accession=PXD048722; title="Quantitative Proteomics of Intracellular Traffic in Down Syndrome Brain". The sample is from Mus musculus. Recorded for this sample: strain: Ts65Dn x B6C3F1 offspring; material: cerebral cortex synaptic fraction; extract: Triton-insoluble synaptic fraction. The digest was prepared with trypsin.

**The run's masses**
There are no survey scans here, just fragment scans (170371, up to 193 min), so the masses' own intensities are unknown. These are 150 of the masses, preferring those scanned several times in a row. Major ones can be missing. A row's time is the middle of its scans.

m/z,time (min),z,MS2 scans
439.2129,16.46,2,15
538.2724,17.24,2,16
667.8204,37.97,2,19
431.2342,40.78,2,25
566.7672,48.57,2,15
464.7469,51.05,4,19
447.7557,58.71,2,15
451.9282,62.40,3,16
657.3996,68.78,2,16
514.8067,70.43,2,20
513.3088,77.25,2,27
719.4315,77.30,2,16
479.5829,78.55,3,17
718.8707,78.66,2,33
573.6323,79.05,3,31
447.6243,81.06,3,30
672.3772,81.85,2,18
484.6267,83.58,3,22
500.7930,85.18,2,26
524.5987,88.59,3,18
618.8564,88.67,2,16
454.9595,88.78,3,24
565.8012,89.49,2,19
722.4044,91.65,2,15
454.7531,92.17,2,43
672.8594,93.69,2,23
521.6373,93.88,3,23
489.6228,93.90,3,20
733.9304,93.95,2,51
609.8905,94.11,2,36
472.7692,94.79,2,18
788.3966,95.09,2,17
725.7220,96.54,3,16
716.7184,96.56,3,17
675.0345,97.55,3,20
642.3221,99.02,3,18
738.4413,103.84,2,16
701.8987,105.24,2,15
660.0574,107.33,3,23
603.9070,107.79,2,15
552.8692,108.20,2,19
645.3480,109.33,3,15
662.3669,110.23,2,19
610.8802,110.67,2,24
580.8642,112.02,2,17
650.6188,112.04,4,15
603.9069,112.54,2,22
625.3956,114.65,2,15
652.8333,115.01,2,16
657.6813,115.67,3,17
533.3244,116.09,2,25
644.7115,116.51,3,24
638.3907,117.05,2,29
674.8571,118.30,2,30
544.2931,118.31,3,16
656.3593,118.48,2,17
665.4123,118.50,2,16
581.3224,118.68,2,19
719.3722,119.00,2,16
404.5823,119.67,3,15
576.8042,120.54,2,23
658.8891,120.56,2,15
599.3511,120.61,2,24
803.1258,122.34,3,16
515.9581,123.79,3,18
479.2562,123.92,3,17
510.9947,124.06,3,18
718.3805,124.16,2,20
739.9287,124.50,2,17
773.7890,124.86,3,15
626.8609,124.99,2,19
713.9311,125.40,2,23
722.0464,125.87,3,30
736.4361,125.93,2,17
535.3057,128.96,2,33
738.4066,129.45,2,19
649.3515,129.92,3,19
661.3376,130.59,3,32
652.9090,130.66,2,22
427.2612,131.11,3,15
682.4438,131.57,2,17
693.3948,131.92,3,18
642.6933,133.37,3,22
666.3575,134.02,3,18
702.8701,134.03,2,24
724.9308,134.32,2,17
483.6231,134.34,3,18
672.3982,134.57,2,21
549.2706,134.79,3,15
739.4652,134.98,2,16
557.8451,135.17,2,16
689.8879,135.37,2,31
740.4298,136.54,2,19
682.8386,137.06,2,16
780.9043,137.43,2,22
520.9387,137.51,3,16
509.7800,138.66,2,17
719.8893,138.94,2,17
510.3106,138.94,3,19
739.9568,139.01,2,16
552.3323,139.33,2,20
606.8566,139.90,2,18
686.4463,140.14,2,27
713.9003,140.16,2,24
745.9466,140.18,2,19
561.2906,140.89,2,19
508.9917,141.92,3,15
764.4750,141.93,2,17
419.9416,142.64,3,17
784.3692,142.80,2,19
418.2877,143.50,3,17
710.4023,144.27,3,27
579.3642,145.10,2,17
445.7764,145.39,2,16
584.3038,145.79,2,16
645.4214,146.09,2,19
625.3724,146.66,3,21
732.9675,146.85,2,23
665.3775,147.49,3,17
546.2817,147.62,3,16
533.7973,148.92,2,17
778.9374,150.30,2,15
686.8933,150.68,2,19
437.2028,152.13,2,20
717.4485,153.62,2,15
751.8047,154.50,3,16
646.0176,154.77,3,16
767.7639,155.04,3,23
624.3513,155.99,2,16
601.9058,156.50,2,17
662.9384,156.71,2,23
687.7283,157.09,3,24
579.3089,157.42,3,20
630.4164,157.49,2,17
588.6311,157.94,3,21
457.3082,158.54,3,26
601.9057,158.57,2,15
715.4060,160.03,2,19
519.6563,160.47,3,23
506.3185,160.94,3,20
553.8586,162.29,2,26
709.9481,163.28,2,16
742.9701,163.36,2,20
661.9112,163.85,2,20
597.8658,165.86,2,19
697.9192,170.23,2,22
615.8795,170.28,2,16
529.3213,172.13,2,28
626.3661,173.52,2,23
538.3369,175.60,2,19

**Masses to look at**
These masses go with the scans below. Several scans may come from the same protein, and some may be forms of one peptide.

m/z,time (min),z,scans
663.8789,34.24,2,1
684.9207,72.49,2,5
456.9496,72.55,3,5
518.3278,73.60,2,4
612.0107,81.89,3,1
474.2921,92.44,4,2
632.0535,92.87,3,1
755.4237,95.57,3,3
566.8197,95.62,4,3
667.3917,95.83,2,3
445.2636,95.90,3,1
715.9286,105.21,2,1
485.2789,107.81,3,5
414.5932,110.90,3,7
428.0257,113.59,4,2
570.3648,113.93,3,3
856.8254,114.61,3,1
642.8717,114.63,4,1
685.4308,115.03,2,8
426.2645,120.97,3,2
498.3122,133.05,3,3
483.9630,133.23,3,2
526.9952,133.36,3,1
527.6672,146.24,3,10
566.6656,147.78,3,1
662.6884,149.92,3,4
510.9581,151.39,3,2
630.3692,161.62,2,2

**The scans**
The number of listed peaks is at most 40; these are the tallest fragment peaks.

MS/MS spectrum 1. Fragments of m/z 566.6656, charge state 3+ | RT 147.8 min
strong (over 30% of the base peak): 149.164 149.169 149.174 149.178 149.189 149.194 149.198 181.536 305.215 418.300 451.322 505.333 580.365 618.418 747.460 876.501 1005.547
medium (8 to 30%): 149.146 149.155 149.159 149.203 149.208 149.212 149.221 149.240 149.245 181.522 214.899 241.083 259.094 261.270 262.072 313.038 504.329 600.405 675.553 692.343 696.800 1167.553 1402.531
Best hit: [+304.2071]-LSIEEELEK[+304.2071]
Match probability: 0.99
Other contenders: none found
Protein: BTB/POZ domain-containing protein KCTD16 (Kctd16, Q5DTY9)
Ion assignments: cleaved tag = 305.22, b1 = 418.30, y1 = 451.32, b2 = 505.33, y2 = 580.37, b3-H2O = 600.41, b3 = 618.42, b4 = 747.46, b5 = 876.50, b6 = 1005.55

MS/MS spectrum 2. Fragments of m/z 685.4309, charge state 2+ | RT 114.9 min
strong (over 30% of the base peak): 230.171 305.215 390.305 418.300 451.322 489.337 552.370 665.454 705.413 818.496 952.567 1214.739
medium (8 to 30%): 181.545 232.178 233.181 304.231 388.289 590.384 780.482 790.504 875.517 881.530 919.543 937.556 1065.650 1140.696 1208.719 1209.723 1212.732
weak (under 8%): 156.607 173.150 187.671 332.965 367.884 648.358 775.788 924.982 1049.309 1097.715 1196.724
Best hit: [+304.2071]-LATDLTK[+304.2071]
Match probability: 0.99
Other contenders: none found
Protein: Albumin (Alb, P07724)
Ion assignments: cleaved tag = 305.22, a1 = 390.31, b1 = 418.30, y1 = 451.32, b2 = 489.34, y2 = 552.37, b3 = 590.38, y3 = 665.45, b4 = 705.41, y4 = 780.48, a5 = 790.50, b5 = 818.50, y5 = 881.53, b6 = 919.54, y6 = 952.57

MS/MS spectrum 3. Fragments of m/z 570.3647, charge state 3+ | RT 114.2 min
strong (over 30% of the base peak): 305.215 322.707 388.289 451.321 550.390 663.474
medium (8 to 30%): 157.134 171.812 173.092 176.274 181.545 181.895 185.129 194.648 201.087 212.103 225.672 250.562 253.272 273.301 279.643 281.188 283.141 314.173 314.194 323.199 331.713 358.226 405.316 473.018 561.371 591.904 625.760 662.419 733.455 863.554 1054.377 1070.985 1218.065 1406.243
Best hit: K[+304.2071]QTALAELVK[+304.2071]
Match probability: 0.85
Other contenders: [+304.2071]-KQTALAELVK[+304.2071] (0.05)
Protein: Albumin (Alb, P07724)
Ion assignments, assuming the first: int AL-CO = 157.13, int TA = 173.09, int AL = 185.13, int AE = 201.09, b2²⁺ = 281.19, cleaved tag = 305.22, int LAE = 314.17, b3-H2O²⁺ = 322.71, b3-NH3²⁺ = 323.20, b3²⁺ = 331.71, b4-H2O²⁺ = 358.23, a1 = 405.32, y1 = 451.32, y2 = 550.39, b2 = 561.37, b3 = 662.42, y3 = 663.47, b4 = 733.46, y5 = 863.55

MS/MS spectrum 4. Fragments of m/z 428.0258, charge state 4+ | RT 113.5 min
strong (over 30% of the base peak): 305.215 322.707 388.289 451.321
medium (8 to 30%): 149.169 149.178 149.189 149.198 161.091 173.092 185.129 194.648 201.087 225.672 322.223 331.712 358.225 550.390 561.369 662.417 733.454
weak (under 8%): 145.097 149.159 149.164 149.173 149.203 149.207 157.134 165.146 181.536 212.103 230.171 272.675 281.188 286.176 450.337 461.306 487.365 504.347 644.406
Same neutral mass as scan 3, at another charge. The peaks in common include that scan's b2, b2²⁺, b3, b3²⁺, b4, y1 and y2.
Best hit: K[+304.2071]QTALAELVK[+304.2071]
Match probability: 0.75
Other contenders: none found
Protein: Albumin (Alb, P07724), if the peptide is right
Ion assignments: int TA-CO = 145.10, int AL-CO = 157.13, int TA = 173.09, int AL = 185.13, int AE = 201.09, b2-NH3²⁺ = 272.68, b2²⁺ = 281.19, int TAL = 286.18, cleaved tag = 305.22, b3-H2O²⁺ = 322.71, b3²⁺ = 331.71, b4-H2O²⁺ = 358.23, y1 = 451.32, y2 = 550.39, b2 = 561.37, b3-H2O = 644.41, b3 = 662.42, b4 = 733.45

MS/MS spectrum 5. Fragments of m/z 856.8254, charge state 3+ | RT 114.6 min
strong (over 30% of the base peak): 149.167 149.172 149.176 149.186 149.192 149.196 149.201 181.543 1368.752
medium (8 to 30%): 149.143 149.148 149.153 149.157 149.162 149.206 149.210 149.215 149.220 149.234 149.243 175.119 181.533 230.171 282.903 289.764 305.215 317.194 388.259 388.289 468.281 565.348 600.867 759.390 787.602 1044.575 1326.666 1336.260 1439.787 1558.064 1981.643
Best hit: [+304.2071]-YTQK[+304.2071]APQVSTPTLVEAAR
Match probability: 0.90
Other contenders: none found
Protein: Albumin (Alb, P07724)
Ion assignments: y1 = 175.12, cleaved tag = 305.22, y3 = 317.19, b1 = 468.28, b4²⁺ = 565.35, b5²⁺ = 600.87, y10 = 1044.58, y13 = 1368.75, y14 = 1439.79

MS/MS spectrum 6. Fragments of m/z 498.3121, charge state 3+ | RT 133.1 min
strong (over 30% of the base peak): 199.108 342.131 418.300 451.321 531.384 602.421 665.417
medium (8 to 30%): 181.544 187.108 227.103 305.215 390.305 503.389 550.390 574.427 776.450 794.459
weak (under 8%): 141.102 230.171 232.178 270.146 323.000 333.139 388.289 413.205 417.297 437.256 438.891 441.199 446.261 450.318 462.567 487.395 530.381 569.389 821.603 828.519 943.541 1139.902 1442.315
Best hit: [+304.2071]-LLAPEDVK[+304.2071]
Match probability: 0.99
Other contenders: none found
Protein: BTB/POZ domain-containing protein KCTD16 (Kctd16, Q5DTY9)
Ion assignments: int PE-CO = 199.11, int PE = 227.10, cleaved tag = 305.22, int PED = 342.13, a1 = 390.31, b1 = 418.30, y5-H2O²⁺ = 437.26, int PEDV = 441.20, y5²⁺ = 446.26, y1 = 451.32, a2 = 503.39, b2 = 531.38, y2 = 550.39, a3 = 574.43, b3 = 602.42, y3 = 665.42, y4-H2O = 776.45, y4 = 794.46, b5 = 828.52, b6 = 943.54

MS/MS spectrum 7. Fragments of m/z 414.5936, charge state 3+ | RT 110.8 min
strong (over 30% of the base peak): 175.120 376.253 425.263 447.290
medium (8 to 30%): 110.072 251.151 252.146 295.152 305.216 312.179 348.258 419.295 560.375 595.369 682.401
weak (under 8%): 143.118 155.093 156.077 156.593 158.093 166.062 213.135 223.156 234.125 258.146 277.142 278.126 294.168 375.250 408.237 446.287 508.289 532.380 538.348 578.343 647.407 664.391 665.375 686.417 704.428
Best hit: [+304.2071]-AALSGLLHR
Match probability: 0.99
Other contenders: none found
Protein: Trifunctional enzyme subunit beta, mitochondrial (Hadhb, Q99JY0)
Ion assignments: H immonium = 110.07, y2²⁺ = 156.59, y1-NH3 = 158.09, y1 = 175.12, y3²⁺ = 213.14, int LH-CO = 223.16, int LH = 251.15, int LSG = 258.15, y2-H2O = 294.17, y2-NH3 = 295.15, cleaved tag = 305.22, y2 = 312.18, a1 = 348.26, b1 = 376.25, y3-NH3 = 408.24, a2 = 419.30, y3 = 425.26, b2 = 447.29, a3 = 532.38, y4 = 538.35, b3 = 560.38, y5-NH3 = 578.34, y5 = 595.37, b4 = 647.41, y6-H2O = 664.39, y6-NH3 = 665.38, y6 = 682.40, b5-H2O = 686.42, b5 = 704.43

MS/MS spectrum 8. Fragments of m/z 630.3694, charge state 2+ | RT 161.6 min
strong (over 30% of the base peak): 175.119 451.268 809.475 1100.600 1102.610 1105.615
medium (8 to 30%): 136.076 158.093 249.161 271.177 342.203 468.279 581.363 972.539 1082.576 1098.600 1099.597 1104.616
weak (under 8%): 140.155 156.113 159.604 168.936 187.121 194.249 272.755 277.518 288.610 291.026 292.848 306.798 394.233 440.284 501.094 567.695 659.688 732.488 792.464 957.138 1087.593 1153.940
Best hit: [+304.2071]-YILDYLR
Match probability: 0.90
Other contenders: none found
Protein: BTB/POZ domain-containing protein KCTD16 (Kctd16, Q5DTY9) (or a close relative)
Ion assignments: Y immonium = 136.08, y1-NH3 = 158.09, y1 = 175.12, y2-NH3 = 271.18, int ILD = 342.20, a1 = 440.28, y3 = 451.27, b1 = 468.28, b2 = 581.36, y6 = 792.46, b4 = 809.48, b5 = 972.54

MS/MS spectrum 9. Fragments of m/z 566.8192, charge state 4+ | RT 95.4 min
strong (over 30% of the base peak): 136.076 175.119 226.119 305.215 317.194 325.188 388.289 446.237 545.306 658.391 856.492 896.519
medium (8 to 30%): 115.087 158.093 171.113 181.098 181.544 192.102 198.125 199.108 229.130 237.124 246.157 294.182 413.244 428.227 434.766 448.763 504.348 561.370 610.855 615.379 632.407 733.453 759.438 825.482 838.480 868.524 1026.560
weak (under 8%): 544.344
Against scan 5, this peptide measures about 304.21 Da lighter. Shared peaks include that scan's y1 and y3. Shifted by that mass, divided by the ion's charge: scan 5's b4²⁺ to 413.24, b5²⁺ to 448.76.
Best hit: YTQK[+304.2071]APQVSTPTLVEAAR
Match probability: 0.99
Other contenders: none found
Protein: Albumin (Alb, P07724)
Ion assignments: Y immonium = 136.08, y1-NH3 = 158.09, int TP-CO = 171.11, y1 = 175.12, int TP-H2O = 181.10, int PQ-CO = 198.13, int TP = 199.11, int PQ = 226.12, y2-NH3 = 229.13, a2 = 237.12, y2 = 246.16, cleaved tag = 305.22, y3 = 317.19, int PQV = 325.19, b4²⁺ = 413.24, y4-H2O = 428.23, y4 = 446.24, b5²⁺ = 448.76, int K[+304.2071]A = 504.35, y5 = 545.31, int QK[+304.2071] = 561.37, b8²⁺ = 610.86, int QK[+304.2071]A = 632.41, y6 = 658.39, int TQK[+304.2071]A = 733.45, y7 = 759.44, b4 = 825.48, y8-H2O = 838.48, y8 = 856.49, a5 = 868.52, b5 = 896.52, y10-H2O = 1026.56

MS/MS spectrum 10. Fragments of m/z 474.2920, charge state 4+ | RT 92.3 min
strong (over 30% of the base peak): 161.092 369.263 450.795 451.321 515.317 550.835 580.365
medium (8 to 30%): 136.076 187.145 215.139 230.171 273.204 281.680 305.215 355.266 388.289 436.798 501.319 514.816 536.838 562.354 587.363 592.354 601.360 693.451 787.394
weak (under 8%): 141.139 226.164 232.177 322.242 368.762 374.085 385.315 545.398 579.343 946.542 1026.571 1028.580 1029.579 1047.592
Best hit: [+304.2071]-K[+304.2071]YEATLEK[+304.2071]
Match probability: 0.99
Other contenders: none found
Protein: Albumin (Alb, P07724)
Ion assignments: Y immonium = 136.08, int TL-CO = 187.15, int TL = 215.14, y1²⁺ = 226.16, y2-H2O²⁺ = 281.68, cleaved tag = 305.22, b1²⁺ = 369.26, b2²⁺ = 450.80, y1 = 451.32, b3²⁺ = 515.32, b4²⁺ = 550.84, y2-H2O = 562.35, y2 = 580.37, b5-H2O²⁺ = 592.35, b5²⁺ = 601.36, y3 = 693.45

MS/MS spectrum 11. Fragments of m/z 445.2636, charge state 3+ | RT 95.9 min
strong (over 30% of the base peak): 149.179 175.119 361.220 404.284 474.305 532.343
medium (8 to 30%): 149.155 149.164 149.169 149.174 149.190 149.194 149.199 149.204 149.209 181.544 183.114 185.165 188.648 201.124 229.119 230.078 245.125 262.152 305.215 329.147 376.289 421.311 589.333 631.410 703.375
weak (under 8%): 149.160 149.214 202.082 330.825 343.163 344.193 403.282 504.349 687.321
Best hit: [+304.2071]-VQVNDIVSR
Match probability: 0.99
Other contenders: none found
Protein: Protein FAM171B (Fam171b, Q14CH0)
Ion assignments: y1 = 175.12, int DI-CO = 201.12, int ND-CO = 202.08, int DI = 229.12, int ND = 230.08, y2-NH3 = 245.13, y2 = 262.15, cleaved tag = 305.22, int VND = 329.15, int NDI = 343.16, y3-NH3 = 344.19, y3 = 361.22, a1 = 376.29, b1 = 404.28, y4 = 474.31, a2 = 504.35, b2 = 532.34, y5 = 589.33, b3 = 631.41, y6 = 703.38

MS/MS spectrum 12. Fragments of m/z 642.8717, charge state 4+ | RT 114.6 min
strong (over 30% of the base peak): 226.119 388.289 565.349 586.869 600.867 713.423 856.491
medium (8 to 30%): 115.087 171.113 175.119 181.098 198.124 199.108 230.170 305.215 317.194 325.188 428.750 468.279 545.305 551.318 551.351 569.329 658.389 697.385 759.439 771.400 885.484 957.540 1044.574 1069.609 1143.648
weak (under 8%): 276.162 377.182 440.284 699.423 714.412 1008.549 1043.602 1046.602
The same neutral mass as scan 5, in a different charge state and at about the same time. Recurring here: that scan's b1, b4²⁺, b5²⁺, y1, y3 and y10.
Best hit: [+304.2071]-YTQK[+304.2071]APQVSTPTLVEAAR
Match probability: 0.99
Other contenders: none found
Protein: Albumin (Alb, P07724)
Ion assignments: int TP-CO = 171.11, y1 = 175.12, int TP-H2O = 181.10, int PQ-CO = 198.12, int TP = 199.11, int PQ = 226.12, cleaved tag = 305.22, y3 = 317.19, int PQV = 325.19, y8²⁺ = 428.75, a1 = 440.28, b1 = 468.28, y5 = 545.31, b2-H2O = 551.32, b4²⁺ = 565.35, b2 = 569.33, b5²⁺ = 600.87, y6 = 658.39, b3 = 697.39, b7²⁺ = 713.42, y7 = 759.44, y8 = 856.49, y9 = 957.54, y10 = 1044.57, y11 = 1143.65

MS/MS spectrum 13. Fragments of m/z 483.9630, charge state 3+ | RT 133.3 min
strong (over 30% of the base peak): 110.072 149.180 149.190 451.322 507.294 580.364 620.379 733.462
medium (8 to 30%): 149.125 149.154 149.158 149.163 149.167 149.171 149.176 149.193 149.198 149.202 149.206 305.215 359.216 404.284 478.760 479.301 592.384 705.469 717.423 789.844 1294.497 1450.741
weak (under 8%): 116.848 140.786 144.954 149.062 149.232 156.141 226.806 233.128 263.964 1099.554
Best hit: [+304.2071]-VCLLHEK[+304.2071]
Match probability: 0.98
Other contenders: none found
Protein: Albumin (Alb, P07724)
Ion assignments: H immonium = 110.07, cleaved tag = 305.22, y3²⁺ = 359.22, b1 = 404.28, y1 = 451.32, a2 = 479.30, b2 = 507.29, y2 = 580.36, a3 = 592.38, b3 = 620.38, a4 = 705.47, y3 = 717.42, b4 = 733.46

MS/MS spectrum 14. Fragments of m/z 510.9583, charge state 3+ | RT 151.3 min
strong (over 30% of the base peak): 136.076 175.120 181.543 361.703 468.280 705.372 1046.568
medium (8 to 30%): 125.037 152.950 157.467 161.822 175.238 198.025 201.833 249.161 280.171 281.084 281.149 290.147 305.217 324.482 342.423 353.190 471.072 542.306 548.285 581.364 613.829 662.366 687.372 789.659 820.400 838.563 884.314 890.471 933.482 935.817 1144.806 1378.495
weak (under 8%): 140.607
Against scan 8, this peptide measures about 271.13 Da heavier. Recurring here: scan 8's b1, b2 and y1.
Best hit: [+304.2071]-YILDYLRDR
Match probability: 0.99
Other contenders: none found
Protein: BTB/POZ domain-containing protein KCTD16 (Kctd16, Q5DTY9)
Ion assignments: Y immonium = 136.08, y1 = 175.12, y4²⁺ = 280.17, y2 = 290.15, cleaved tag = 305.22, y5-NH3²⁺ = 353.19, y5²⁺ = 361.70, b1 = 468.28, y4-NH3 = 542.31, int DYLR = 548.29, b2 = 581.36, y5-NH3 = 705.37, y6-NH3 = 820.40, y7-NH3 = 933.48, y8-NH3 = 1046.57

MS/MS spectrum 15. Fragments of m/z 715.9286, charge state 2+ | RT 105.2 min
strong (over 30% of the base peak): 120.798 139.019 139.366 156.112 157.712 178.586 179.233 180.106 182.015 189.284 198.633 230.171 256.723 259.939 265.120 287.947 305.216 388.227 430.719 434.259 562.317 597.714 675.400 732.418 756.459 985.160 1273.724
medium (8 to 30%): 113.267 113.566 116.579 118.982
Best hit: [+304.2071]-EQIGFTK[+304.2071]
Match probability: 0.90
Other contenders: none found
Protein: Oligophrenin-1 (Ophn1, Q99J31)
Ion assignments: cleaved tag = 305.22, b1 = 434.26, b2 = 562.32, b3 = 675.40, b4 = 732.42, y4 = 756.46

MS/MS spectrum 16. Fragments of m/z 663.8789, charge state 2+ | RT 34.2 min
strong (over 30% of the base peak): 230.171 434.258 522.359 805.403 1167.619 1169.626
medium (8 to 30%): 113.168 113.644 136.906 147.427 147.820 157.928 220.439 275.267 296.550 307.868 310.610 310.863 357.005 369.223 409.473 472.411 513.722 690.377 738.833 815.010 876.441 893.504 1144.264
Best hit: [+304.2071]-EGQADAK[+304.2071]
Match probability: 0.40
Other contenders: none found
Protein: BTB/POZ domain-containing protein KCTD16 (Kctd16, Q5DTY9), if the peptide is right
Ion assignments: b1 = 434.26, y2 = 522.36, b4 = 690.38, b5 = 805.40, b6 = 876.44, y6 = 893.50

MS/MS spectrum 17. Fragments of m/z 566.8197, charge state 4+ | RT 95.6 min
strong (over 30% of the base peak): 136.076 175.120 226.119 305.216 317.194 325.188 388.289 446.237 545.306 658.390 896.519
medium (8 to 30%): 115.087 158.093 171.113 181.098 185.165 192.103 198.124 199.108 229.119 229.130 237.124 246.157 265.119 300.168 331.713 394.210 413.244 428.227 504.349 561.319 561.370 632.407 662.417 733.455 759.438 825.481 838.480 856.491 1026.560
The same precursor as scan 9 and at about the same time. Recurring here: that scan's y1, y2, y3, y4, y5, y6, y7 and y8.
Best hit: YTQK[+304.2071]APQVSTPTLVEAAR
Match probability: 0.99
Other contenders: none found
Protein: Albumin (Alb, P07724)
Ion assignments: Y immonium = 136.08, y1-NH3 = 158.09, int TP-CO = 171.11, y1 = 175.12, int TP-H2O = 181.10, int PQ-CO = 198.12, int TP = 199.11, int PQ = 226.12, int VE = 229.12, y2-NH3 = 229.13, a2 = 237.12, y2 = 246.16, b2 = 265.12, y3-NH3 = 300.17, cleaved tag = 305.22, y3 = 317.19, int PQV = 325.19, b4²⁺ = 413.24, y4-H2O = 428.23, y4 = 446.24, int K[+304.2071]A = 504.35, y5 = 545.31, b7²⁺ = 561.32, int QK[+304.2071] = 561.37, int QK[+304.2071]A = 632.41, y6 = 658.39, int TQK[+304.2071] = 662.42, int TQK[+304.2071]A = 733.46, y7 = 759.44, b4 = 825.48, y8-H2O = 838.48, y8 = 856.49, b5 = 896.52, y10-H2O = 1026.56

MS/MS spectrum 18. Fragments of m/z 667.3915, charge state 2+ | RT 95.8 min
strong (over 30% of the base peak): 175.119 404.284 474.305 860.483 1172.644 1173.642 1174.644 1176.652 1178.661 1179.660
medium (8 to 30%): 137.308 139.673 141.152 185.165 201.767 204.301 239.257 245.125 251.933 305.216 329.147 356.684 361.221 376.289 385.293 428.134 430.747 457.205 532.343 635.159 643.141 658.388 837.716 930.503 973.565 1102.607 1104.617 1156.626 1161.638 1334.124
Same neutral mass as scan 11, in a different charge state and at about the same time. Recurring here: that scan's b1, b2, y1, y3 and y4.
Best hit: [+304.2071]-VQVNDIVSR
Match probability: 0.98
Other contenders: none found
Protein: Protein FAM171B (Fam171b, Q14CH0)
Ion assignments: y1 = 175.12, y2-NH3 = 245.13, cleaved tag = 305.22, int VND = 329.15, y3 = 361.22, a1 = 376.29, b1 = 404.28, int QVND = 457.21, y4 = 474.31, b2 = 532.34, precursor-H2O²⁺ = 658.39, b5 = 860.48, y8 = 930.50, b6 = 973.57

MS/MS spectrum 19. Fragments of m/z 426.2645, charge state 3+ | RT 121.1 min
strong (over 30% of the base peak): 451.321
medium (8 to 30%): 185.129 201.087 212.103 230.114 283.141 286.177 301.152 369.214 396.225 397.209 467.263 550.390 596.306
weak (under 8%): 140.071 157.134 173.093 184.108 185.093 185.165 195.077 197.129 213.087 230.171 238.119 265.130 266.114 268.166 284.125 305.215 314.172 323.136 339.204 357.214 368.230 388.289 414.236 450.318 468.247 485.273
Against scan 3, this peptide measures about 432.30 Da lighter. Shared peaks include scan 3's y1 and y2. Moved by the same mass: scan 3's b3 to 230.11 (b2 here), b4 to 301.15 (b3 here).
Best hit: QTALAELVK[+304.2071]
Match probability: 0.99
Other contenders: none found
Protein: Albumin (Alb, P07724)
Ion assignments: int AL-CO = 157.13, int TA = 173.09, int AL = 185.13, int AE = 201.09, b2-H2O = 212.10, b2-NH3 = 213.09, b2 = 230.11, int TAL-H2O = 268.17, b3-H2O = 283.14, b3-NH3 = 284.13, int TAL = 286.18, b3 = 301.15, cleaved tag = 305.22, int LAE = 314.17, int TALA = 357.21, b4-H2O = 396.23, b4-NH3 = 397.21, b4 = 414.24, y1 = 451.32, b5-H2O = 467.26, b5-NH3 = 468.25, b5 = 485.27, y2 = 550.39, b6-H2O = 596.31

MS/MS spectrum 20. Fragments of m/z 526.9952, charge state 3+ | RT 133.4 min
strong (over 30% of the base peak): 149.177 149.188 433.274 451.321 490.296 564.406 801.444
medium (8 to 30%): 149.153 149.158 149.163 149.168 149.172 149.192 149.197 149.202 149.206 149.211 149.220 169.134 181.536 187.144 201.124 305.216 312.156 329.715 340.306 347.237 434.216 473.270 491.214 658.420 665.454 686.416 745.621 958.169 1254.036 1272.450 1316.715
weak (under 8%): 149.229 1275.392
Best hit: [+304.2071]-QGPVDLTLK[+304.2071]
Match probability: 0.99
Other contenders: none found
Protein: Oligophrenin-1 (Ophn1, Q99J31)
Ion assignments: cleaved tag = 305.22, int PVD = 312.16, b1 = 433.27, y1 = 451.32, b2-NH3 = 473.27, b2 = 490.30, y2 = 564.41, a4 = 658.42, y3 = 665.45, b4 = 686.42, b5 = 801.44

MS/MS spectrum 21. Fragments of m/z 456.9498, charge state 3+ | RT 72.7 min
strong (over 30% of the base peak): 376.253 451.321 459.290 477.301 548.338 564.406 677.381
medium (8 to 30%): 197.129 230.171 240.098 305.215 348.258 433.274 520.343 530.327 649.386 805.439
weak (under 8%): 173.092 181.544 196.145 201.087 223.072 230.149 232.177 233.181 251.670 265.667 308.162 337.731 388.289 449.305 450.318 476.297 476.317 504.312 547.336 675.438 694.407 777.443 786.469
Best hit: [+304.2071]-ATAEQLK[+304.2071]
Match probability: 0.99
Other contenders: none found
Protein: Albumin (Alb, P07724)
Ion assignments: int TA = 173.09, int AE = 201.09, cleaved tag = 305.22, a1 = 348.26, b1 = 376.25, a2 = 449.31, y1 = 451.32, b2-H2O = 459.29, b2 = 477.30, a3 = 520.34, b3-H2O = 530.33, b3 = 548.34, y2 = 564.41, a4 = 649.39, y3-NH3 = 675.44, b4 = 677.38, a5 = 777.44, b5 = 805.44

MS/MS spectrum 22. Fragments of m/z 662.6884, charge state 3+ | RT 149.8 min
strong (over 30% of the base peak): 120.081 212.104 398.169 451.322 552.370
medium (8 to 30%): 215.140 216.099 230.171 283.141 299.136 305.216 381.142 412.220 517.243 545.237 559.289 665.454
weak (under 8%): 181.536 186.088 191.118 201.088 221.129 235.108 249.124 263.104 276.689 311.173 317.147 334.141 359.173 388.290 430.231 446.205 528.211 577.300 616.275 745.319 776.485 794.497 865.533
Best hit: LSQTFPNADFAEITK[+304.2071]
Match probability: 0.99
Other contenders: none found
Protein: Albumin (Alb, P07724)
Ion assignments: F immonium = 120.08, int NA = 186.09, int AE = 201.09, int PN = 212.10, int IT = 215.14, int SQ = 216.10, int TF-CO = 221.13, int DF-CO = 235.11, int TF = 249.12, int DF = 263.10, y2²⁺ = 276.69, int PNA = 283.14, int SQT-H2O = 299.14, cleaved tag = 305.22, b3-H2O = 311.17, int SQT = 317.15, int ADF = 334.14, int FPN = 359.17, int PNAD = 398.17, b4-H2O = 412.22, b4 = 430.23, y1 = 451.32, int PNADF = 545.24, y2 = 552.37, b5-H2O = 559.29, b5 = 577.30, int PNADFA = 616.28, y3 = 665.45, y4-H2O = 776.49, y4 = 794.50, y5 = 865.53

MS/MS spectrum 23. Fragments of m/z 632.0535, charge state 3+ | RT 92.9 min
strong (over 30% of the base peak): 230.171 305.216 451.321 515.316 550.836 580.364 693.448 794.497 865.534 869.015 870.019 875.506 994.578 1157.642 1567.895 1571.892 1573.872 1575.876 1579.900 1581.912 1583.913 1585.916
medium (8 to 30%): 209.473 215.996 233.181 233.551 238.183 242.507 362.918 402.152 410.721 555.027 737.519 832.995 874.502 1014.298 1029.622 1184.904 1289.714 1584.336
Same neutral mass as scan 10, in a different charge state. Recurring here: scan 10's b3²⁺, b4²⁺, y1, y2 and y3.
Best hit: [+304.2071]-K[+304.2071]YEATLEK[+304.2071]
Match probability: 0.99
Other contenders: none found
Protein: Albumin (Alb, P07724)
Ion assignments: cleaved tag = 305.22, y1 = 451.32, b3²⁺ = 515.32, b4²⁺ = 550.84, y2 = 580.36, y3 = 693.45, b1 = 737.52, y4 = 794.50, y5 = 865.53, y6 = 994.58, b3 = 1029.62, y7 = 1157.64

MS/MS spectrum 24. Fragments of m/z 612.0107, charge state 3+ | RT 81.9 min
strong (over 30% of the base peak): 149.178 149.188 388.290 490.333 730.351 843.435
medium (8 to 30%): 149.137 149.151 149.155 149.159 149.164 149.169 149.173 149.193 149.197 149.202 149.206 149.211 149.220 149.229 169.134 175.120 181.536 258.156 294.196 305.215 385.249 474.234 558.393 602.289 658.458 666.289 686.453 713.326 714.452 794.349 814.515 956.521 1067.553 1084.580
Best hit: K[+304.2071]GPVQLIQQSEM[+15.9949]R
Match probability: 0.90
Other contenders: none found
Protein: BTB/POZ domain-containing protein KCTD16 (Kctd16, Q5DTY9)
Ion assignments: y1 = 175.12, y2-CH4SO = 258.16, b3²⁺ = 294.20, cleaved tag = 305.22, y4-CH4SO = 474.23, b2 = 490.33, y5-CH4SO = 602.29, a4 = 658.46, y5 = 666.29, b4 = 686.45, y6-CH4SO = 730.35, y6 = 794.35, b5 = 814.52, y7-CH4SO = 843.44, y8-CH4SO = 956.52, y9-CH4SO = 1084.58

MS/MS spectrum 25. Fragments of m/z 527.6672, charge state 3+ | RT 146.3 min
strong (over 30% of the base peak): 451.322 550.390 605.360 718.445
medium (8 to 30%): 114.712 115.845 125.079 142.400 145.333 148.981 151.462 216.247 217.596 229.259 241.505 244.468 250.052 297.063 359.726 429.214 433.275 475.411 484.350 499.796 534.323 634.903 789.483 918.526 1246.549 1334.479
Compared with scan 19, this peptide measures about 304.21 Da heavier. Recurring here: that scan's y1 and y2. Moved by the same mass: scan 19's b2 to 534.32, b3 to 605.36, b4 to 718.45, b5 to 789.48.
Best hit: [+304.2071]-QTALAELVK[+304.2071]
Match probability: 0.99
Other contenders: none found
Protein: Albumin (Alb, P07724)
Ion assignments: b1 = 433.28, y1 = 451.32, b2 = 534.32, y2 = 550.39, b3 = 605.36, b4 = 718.45, b5 = 789.48, b6 = 918.53

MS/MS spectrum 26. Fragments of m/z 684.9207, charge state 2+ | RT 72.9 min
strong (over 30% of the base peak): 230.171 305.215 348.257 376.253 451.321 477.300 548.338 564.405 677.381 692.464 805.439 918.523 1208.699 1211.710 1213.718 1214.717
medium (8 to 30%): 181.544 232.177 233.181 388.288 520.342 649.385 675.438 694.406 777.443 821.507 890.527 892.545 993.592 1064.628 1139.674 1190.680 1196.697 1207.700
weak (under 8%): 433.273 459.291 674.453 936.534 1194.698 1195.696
Same neutral mass as scan 21, in a different charge state and at about the same time. The peaks in common include scan 21's b1, b2, b3, b4, b5, y1 and y2.
Best hit: [+304.2071]-ATAEQLK[+304.2071]
Match probability: 0.99
Other contenders: none found
Protein: Albumin (Alb, P07724)
Ion assignments: cleaved tag = 305.22, a1 = 348.26, b1 = 376.25, y1 = 451.32, b2-H2O = 459.29, b2 = 477.30, a3 = 520.34, b3 = 548.34, y2 = 564.41, a4 = 649.39, y3-H2O = 674.45, y3-NH3 = 675.44, b4 = 677.38, y3 = 692.46, a5 = 777.44, b5 = 805.44, y4 = 821.51, a6 = 890.53, y5 = 892.55, b6 = 918.52, y6 = 993.59

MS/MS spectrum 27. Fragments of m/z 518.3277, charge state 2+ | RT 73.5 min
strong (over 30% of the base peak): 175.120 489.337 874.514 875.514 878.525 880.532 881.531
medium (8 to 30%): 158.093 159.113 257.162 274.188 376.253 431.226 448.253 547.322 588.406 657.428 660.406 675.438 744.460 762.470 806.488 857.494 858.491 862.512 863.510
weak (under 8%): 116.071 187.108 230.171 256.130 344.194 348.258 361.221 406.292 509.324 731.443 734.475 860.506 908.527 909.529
Best hit: [+304.2071]-ALVSSVR
Match probability: 0.99
Other contenders: none found
Protein: Albumin (Alb, P07724)
Ion assignments: y1-NH3 = 158.09, y1 = 175.12, y2-NH3 = 257.16, y2 = 274.19, y3-NH3 = 344.19, a1 = 348.26, y3 = 361.22, b1 = 376.25, y4-NH3 = 431.23, y4 = 448.25, b2 = 489.34, precursor-H2O²⁺ = 509.32, y5 = 547.32, b3 = 588.41, b4-H2O = 657.43, y6 = 660.41, b4 = 675.44, a5 = 734.48, b5-H2O = 744.46, b5 = 762.47

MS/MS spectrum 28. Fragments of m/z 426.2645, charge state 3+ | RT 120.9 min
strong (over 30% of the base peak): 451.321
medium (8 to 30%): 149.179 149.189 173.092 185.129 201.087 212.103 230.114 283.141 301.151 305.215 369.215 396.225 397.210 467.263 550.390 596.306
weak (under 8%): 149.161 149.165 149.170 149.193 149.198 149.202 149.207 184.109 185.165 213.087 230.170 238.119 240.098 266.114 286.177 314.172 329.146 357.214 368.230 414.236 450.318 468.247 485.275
Same precursor as scan 19 and at about the same time. Recurring here: scan 19's b2, b3, b4, b5, y1 and y2.
Best hit: QTALAELVK[+304.2071]
Match probability: 0.99
Other contenders: none found
Protein: Albumin (Alb, P07724)
Ion assignments: int TA = 173.09, int AL = 185.13, int AE = 201.09, b2-H2O = 212.10, b2-NH3 = 213.09, b2 = 230.11, b3-H2O = 283.14, int TAL = 286.18, b3 = 301.15, cleaved tag = 305.22, int LAE = 314.17, int TALA = 357.21, b4-H2O = 396.23, b4-NH3 = 397.21, b4 = 414.24, y1 = 451.32, b5-H2O = 467.26, b5-NH3 = 468.25, b5 = 485.28, y2 = 550.39, b6-H2O = 596.31

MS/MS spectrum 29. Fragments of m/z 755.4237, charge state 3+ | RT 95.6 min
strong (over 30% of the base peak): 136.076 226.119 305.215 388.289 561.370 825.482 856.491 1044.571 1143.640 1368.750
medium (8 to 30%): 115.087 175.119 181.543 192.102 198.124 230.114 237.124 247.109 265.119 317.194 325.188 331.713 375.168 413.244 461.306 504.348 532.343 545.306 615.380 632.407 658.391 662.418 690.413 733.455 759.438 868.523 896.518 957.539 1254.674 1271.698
Same neutral mass as scan 17, at another charge and at about the same time. Shared peaks include scan 17's b4²⁺, b5, y1, y3, y5, y6, y7 and y8.
Best hit: YTQK[+304.2071]APQVSTPTLVEAAR
Match probability: 0.99
Other contenders: none found
Protein: Albumin (Alb, P07724)
Ion assignments: Y immonium = 136.08, y1 = 175.12, int PQ-CO = 198.12, int PQ = 226.12, int TQ = 230.11, a2 = 237.12, b2-H2O = 247.11, b2 = 265.12, cleaved tag = 305.22, y3 = 317.19, int PQV = 325.19, b3-H2O = 375.17, b4²⁺ = 413.24, int K[+304.2071]A = 504.35, y5 = 545.31, int QK[+304.2071] = 561.37, int QK[+304.2071]A = 632.41, y6 = 658.39, int TQK[+304.2071] = 662.42, int TQK[+304.2071]A = 733.46, y7 = 759.44, b4 = 825.48, y8 = 856.49, a5 = 868.52, b5 = 896.52, y9 = 957.54, y10 = 1044.57, y11 = 1143.64, y12-NH3 = 1254.67, y12 = 1271.70, y13 = 1368.75

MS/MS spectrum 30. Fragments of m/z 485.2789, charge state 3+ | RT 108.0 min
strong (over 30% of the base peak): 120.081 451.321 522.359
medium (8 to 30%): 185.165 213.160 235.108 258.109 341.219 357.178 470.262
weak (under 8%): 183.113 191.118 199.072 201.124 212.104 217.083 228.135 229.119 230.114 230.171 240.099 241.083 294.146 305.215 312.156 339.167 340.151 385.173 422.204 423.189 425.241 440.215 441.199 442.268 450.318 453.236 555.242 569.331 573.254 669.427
Best hit: LVQEVTDFAK[+304.2071]
Match probability: 0.99
Other contenders: none found
Protein: Albumin (Alb, P07724)
Ion assignments: F immonium = 120.08, int VT-H2O = 183.11, a2 = 185.17, int TD-H2O = 199.07, int VT = 201.12, b2 = 213.16, int TD = 217.08, int VQ = 228.14, int EV = 229.12, int QE-CO = 230.11, int QE-H2O = 240.10, int QE = 258.11, cleaved tag = 305.22, int VQE-H2O = 339.17, b3 = 341.22, int VQE = 357.18, a4 = 442.27, y1 = 451.32, b4-NH3 = 453.24, b4 = 470.26, y2 = 522.36, b5 = 569.33, y3 = 669.43

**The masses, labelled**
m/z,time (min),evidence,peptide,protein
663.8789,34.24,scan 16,[+304.2071]-EGQADAK[+304.2071] (only a guess),"Kctd16, if the peptide is right"
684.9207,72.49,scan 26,[+304.2071]-ATAEQLK[+304.2071],Alb
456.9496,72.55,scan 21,[+304.2071]-ATAEQLK[+304.2071],Alb
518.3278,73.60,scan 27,[+304.2071]-ALVSSVR,Alb
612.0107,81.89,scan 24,K[+304.2071]GPVQLIQQSEM[+15.9949]R,Kctd16
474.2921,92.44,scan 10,[+304.2071]-K[+304.2071]YEATLEK[+304.2071],Alb
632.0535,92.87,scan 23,[+304.2071]-K[+304.2071]YEATLEK[+304.2071],Alb
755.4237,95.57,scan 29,YTQK[+304.2071]APQVSTPTLVEAAR,Alb
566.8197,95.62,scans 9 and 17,YTQK[+304.2071]APQVSTPTLVEAAR,Alb
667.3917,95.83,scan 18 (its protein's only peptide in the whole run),[+304.2071]-VQVNDIVSR,Fam171b (rests on one peptide)
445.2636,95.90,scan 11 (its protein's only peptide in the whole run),[+304.2071]-VQVNDIVSR,Fam171b (rests on one peptide)
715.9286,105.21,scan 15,[+304.2071]-EQIGFTK[+304.2071],Ophn1
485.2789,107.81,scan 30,LVQEVTDFAK[+304.2071],Alb
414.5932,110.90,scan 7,[+304.2071]-AALSGLLHR,Hadhb
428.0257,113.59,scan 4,K[+304.2071]QTALAELVK[+304.2071] (uncertain),"Alb, if the peptide is right"
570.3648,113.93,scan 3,K[+304.2071]QTALAELVK[+304.2071] (site uncertain),Alb
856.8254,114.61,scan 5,[+304.2071]-YTQK[+304.2071]APQVSTPTLVEAAR,Alb
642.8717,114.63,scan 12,[+304.2071]-YTQK[+304.2071]APQVSTPTLVEAAR,Alb
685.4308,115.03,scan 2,[+304.2071]-LATDLTK[+304.2071],Alb
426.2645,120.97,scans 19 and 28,QTALAELVK[+304.2071],Alb
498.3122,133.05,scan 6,[+304.2071]-LLAPEDVK[+304.2071],Kctd16
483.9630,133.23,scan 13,[+304.2071]-VCLLHEK[+304.2071],Alb
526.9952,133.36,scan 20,[+304.2071]-QGPVDLTLK[+304.2071],Ophn1
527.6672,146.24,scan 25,[+304.2071]-QTALAELVK[+304.2071],Alb
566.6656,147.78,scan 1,[+304.2071]-LSIEEELEK[+304.2071],Kctd16
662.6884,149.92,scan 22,LSQTFPNADFAEITK[+304.2071],Alb
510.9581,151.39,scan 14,[+304.2071]-YILDYLRDR,Kctd16
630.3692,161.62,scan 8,[+304.2071]-YILDYLR,Kctd16 (or a close relative)

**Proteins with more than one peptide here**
- Scans 1, 6, 8, 14 and 24: 5 peptides of BTB/POZ domain-containing protein KCTD16 (Kctd16, Q5DTY9). These scans cover residues 84-92, 121-128, 347-359 and 388-396 of its 427 residues. 1 of the peptides could also come from a close relative. Scan 16 may belong here too.
- Scans 2, 3, 5, 9, 10, 12, 13, 17, 19, 21, 22, 23, 25, 26, 27, 28, 29 and 30: 10 peptides of Albumin (Alb, P07724). These scans cover residues 66-75, 213-219, 243-264, 376-383, 435-452, 484-490, 549-558 and 563-569 of its 608 residues. Scan 4 may belong here too.
- Scans 15 and 20: 2 peptides of Oligophrenin-1 (Ophn1, Q99J31). These scans cover residues 122-128 and 311-319 of its 802 residues.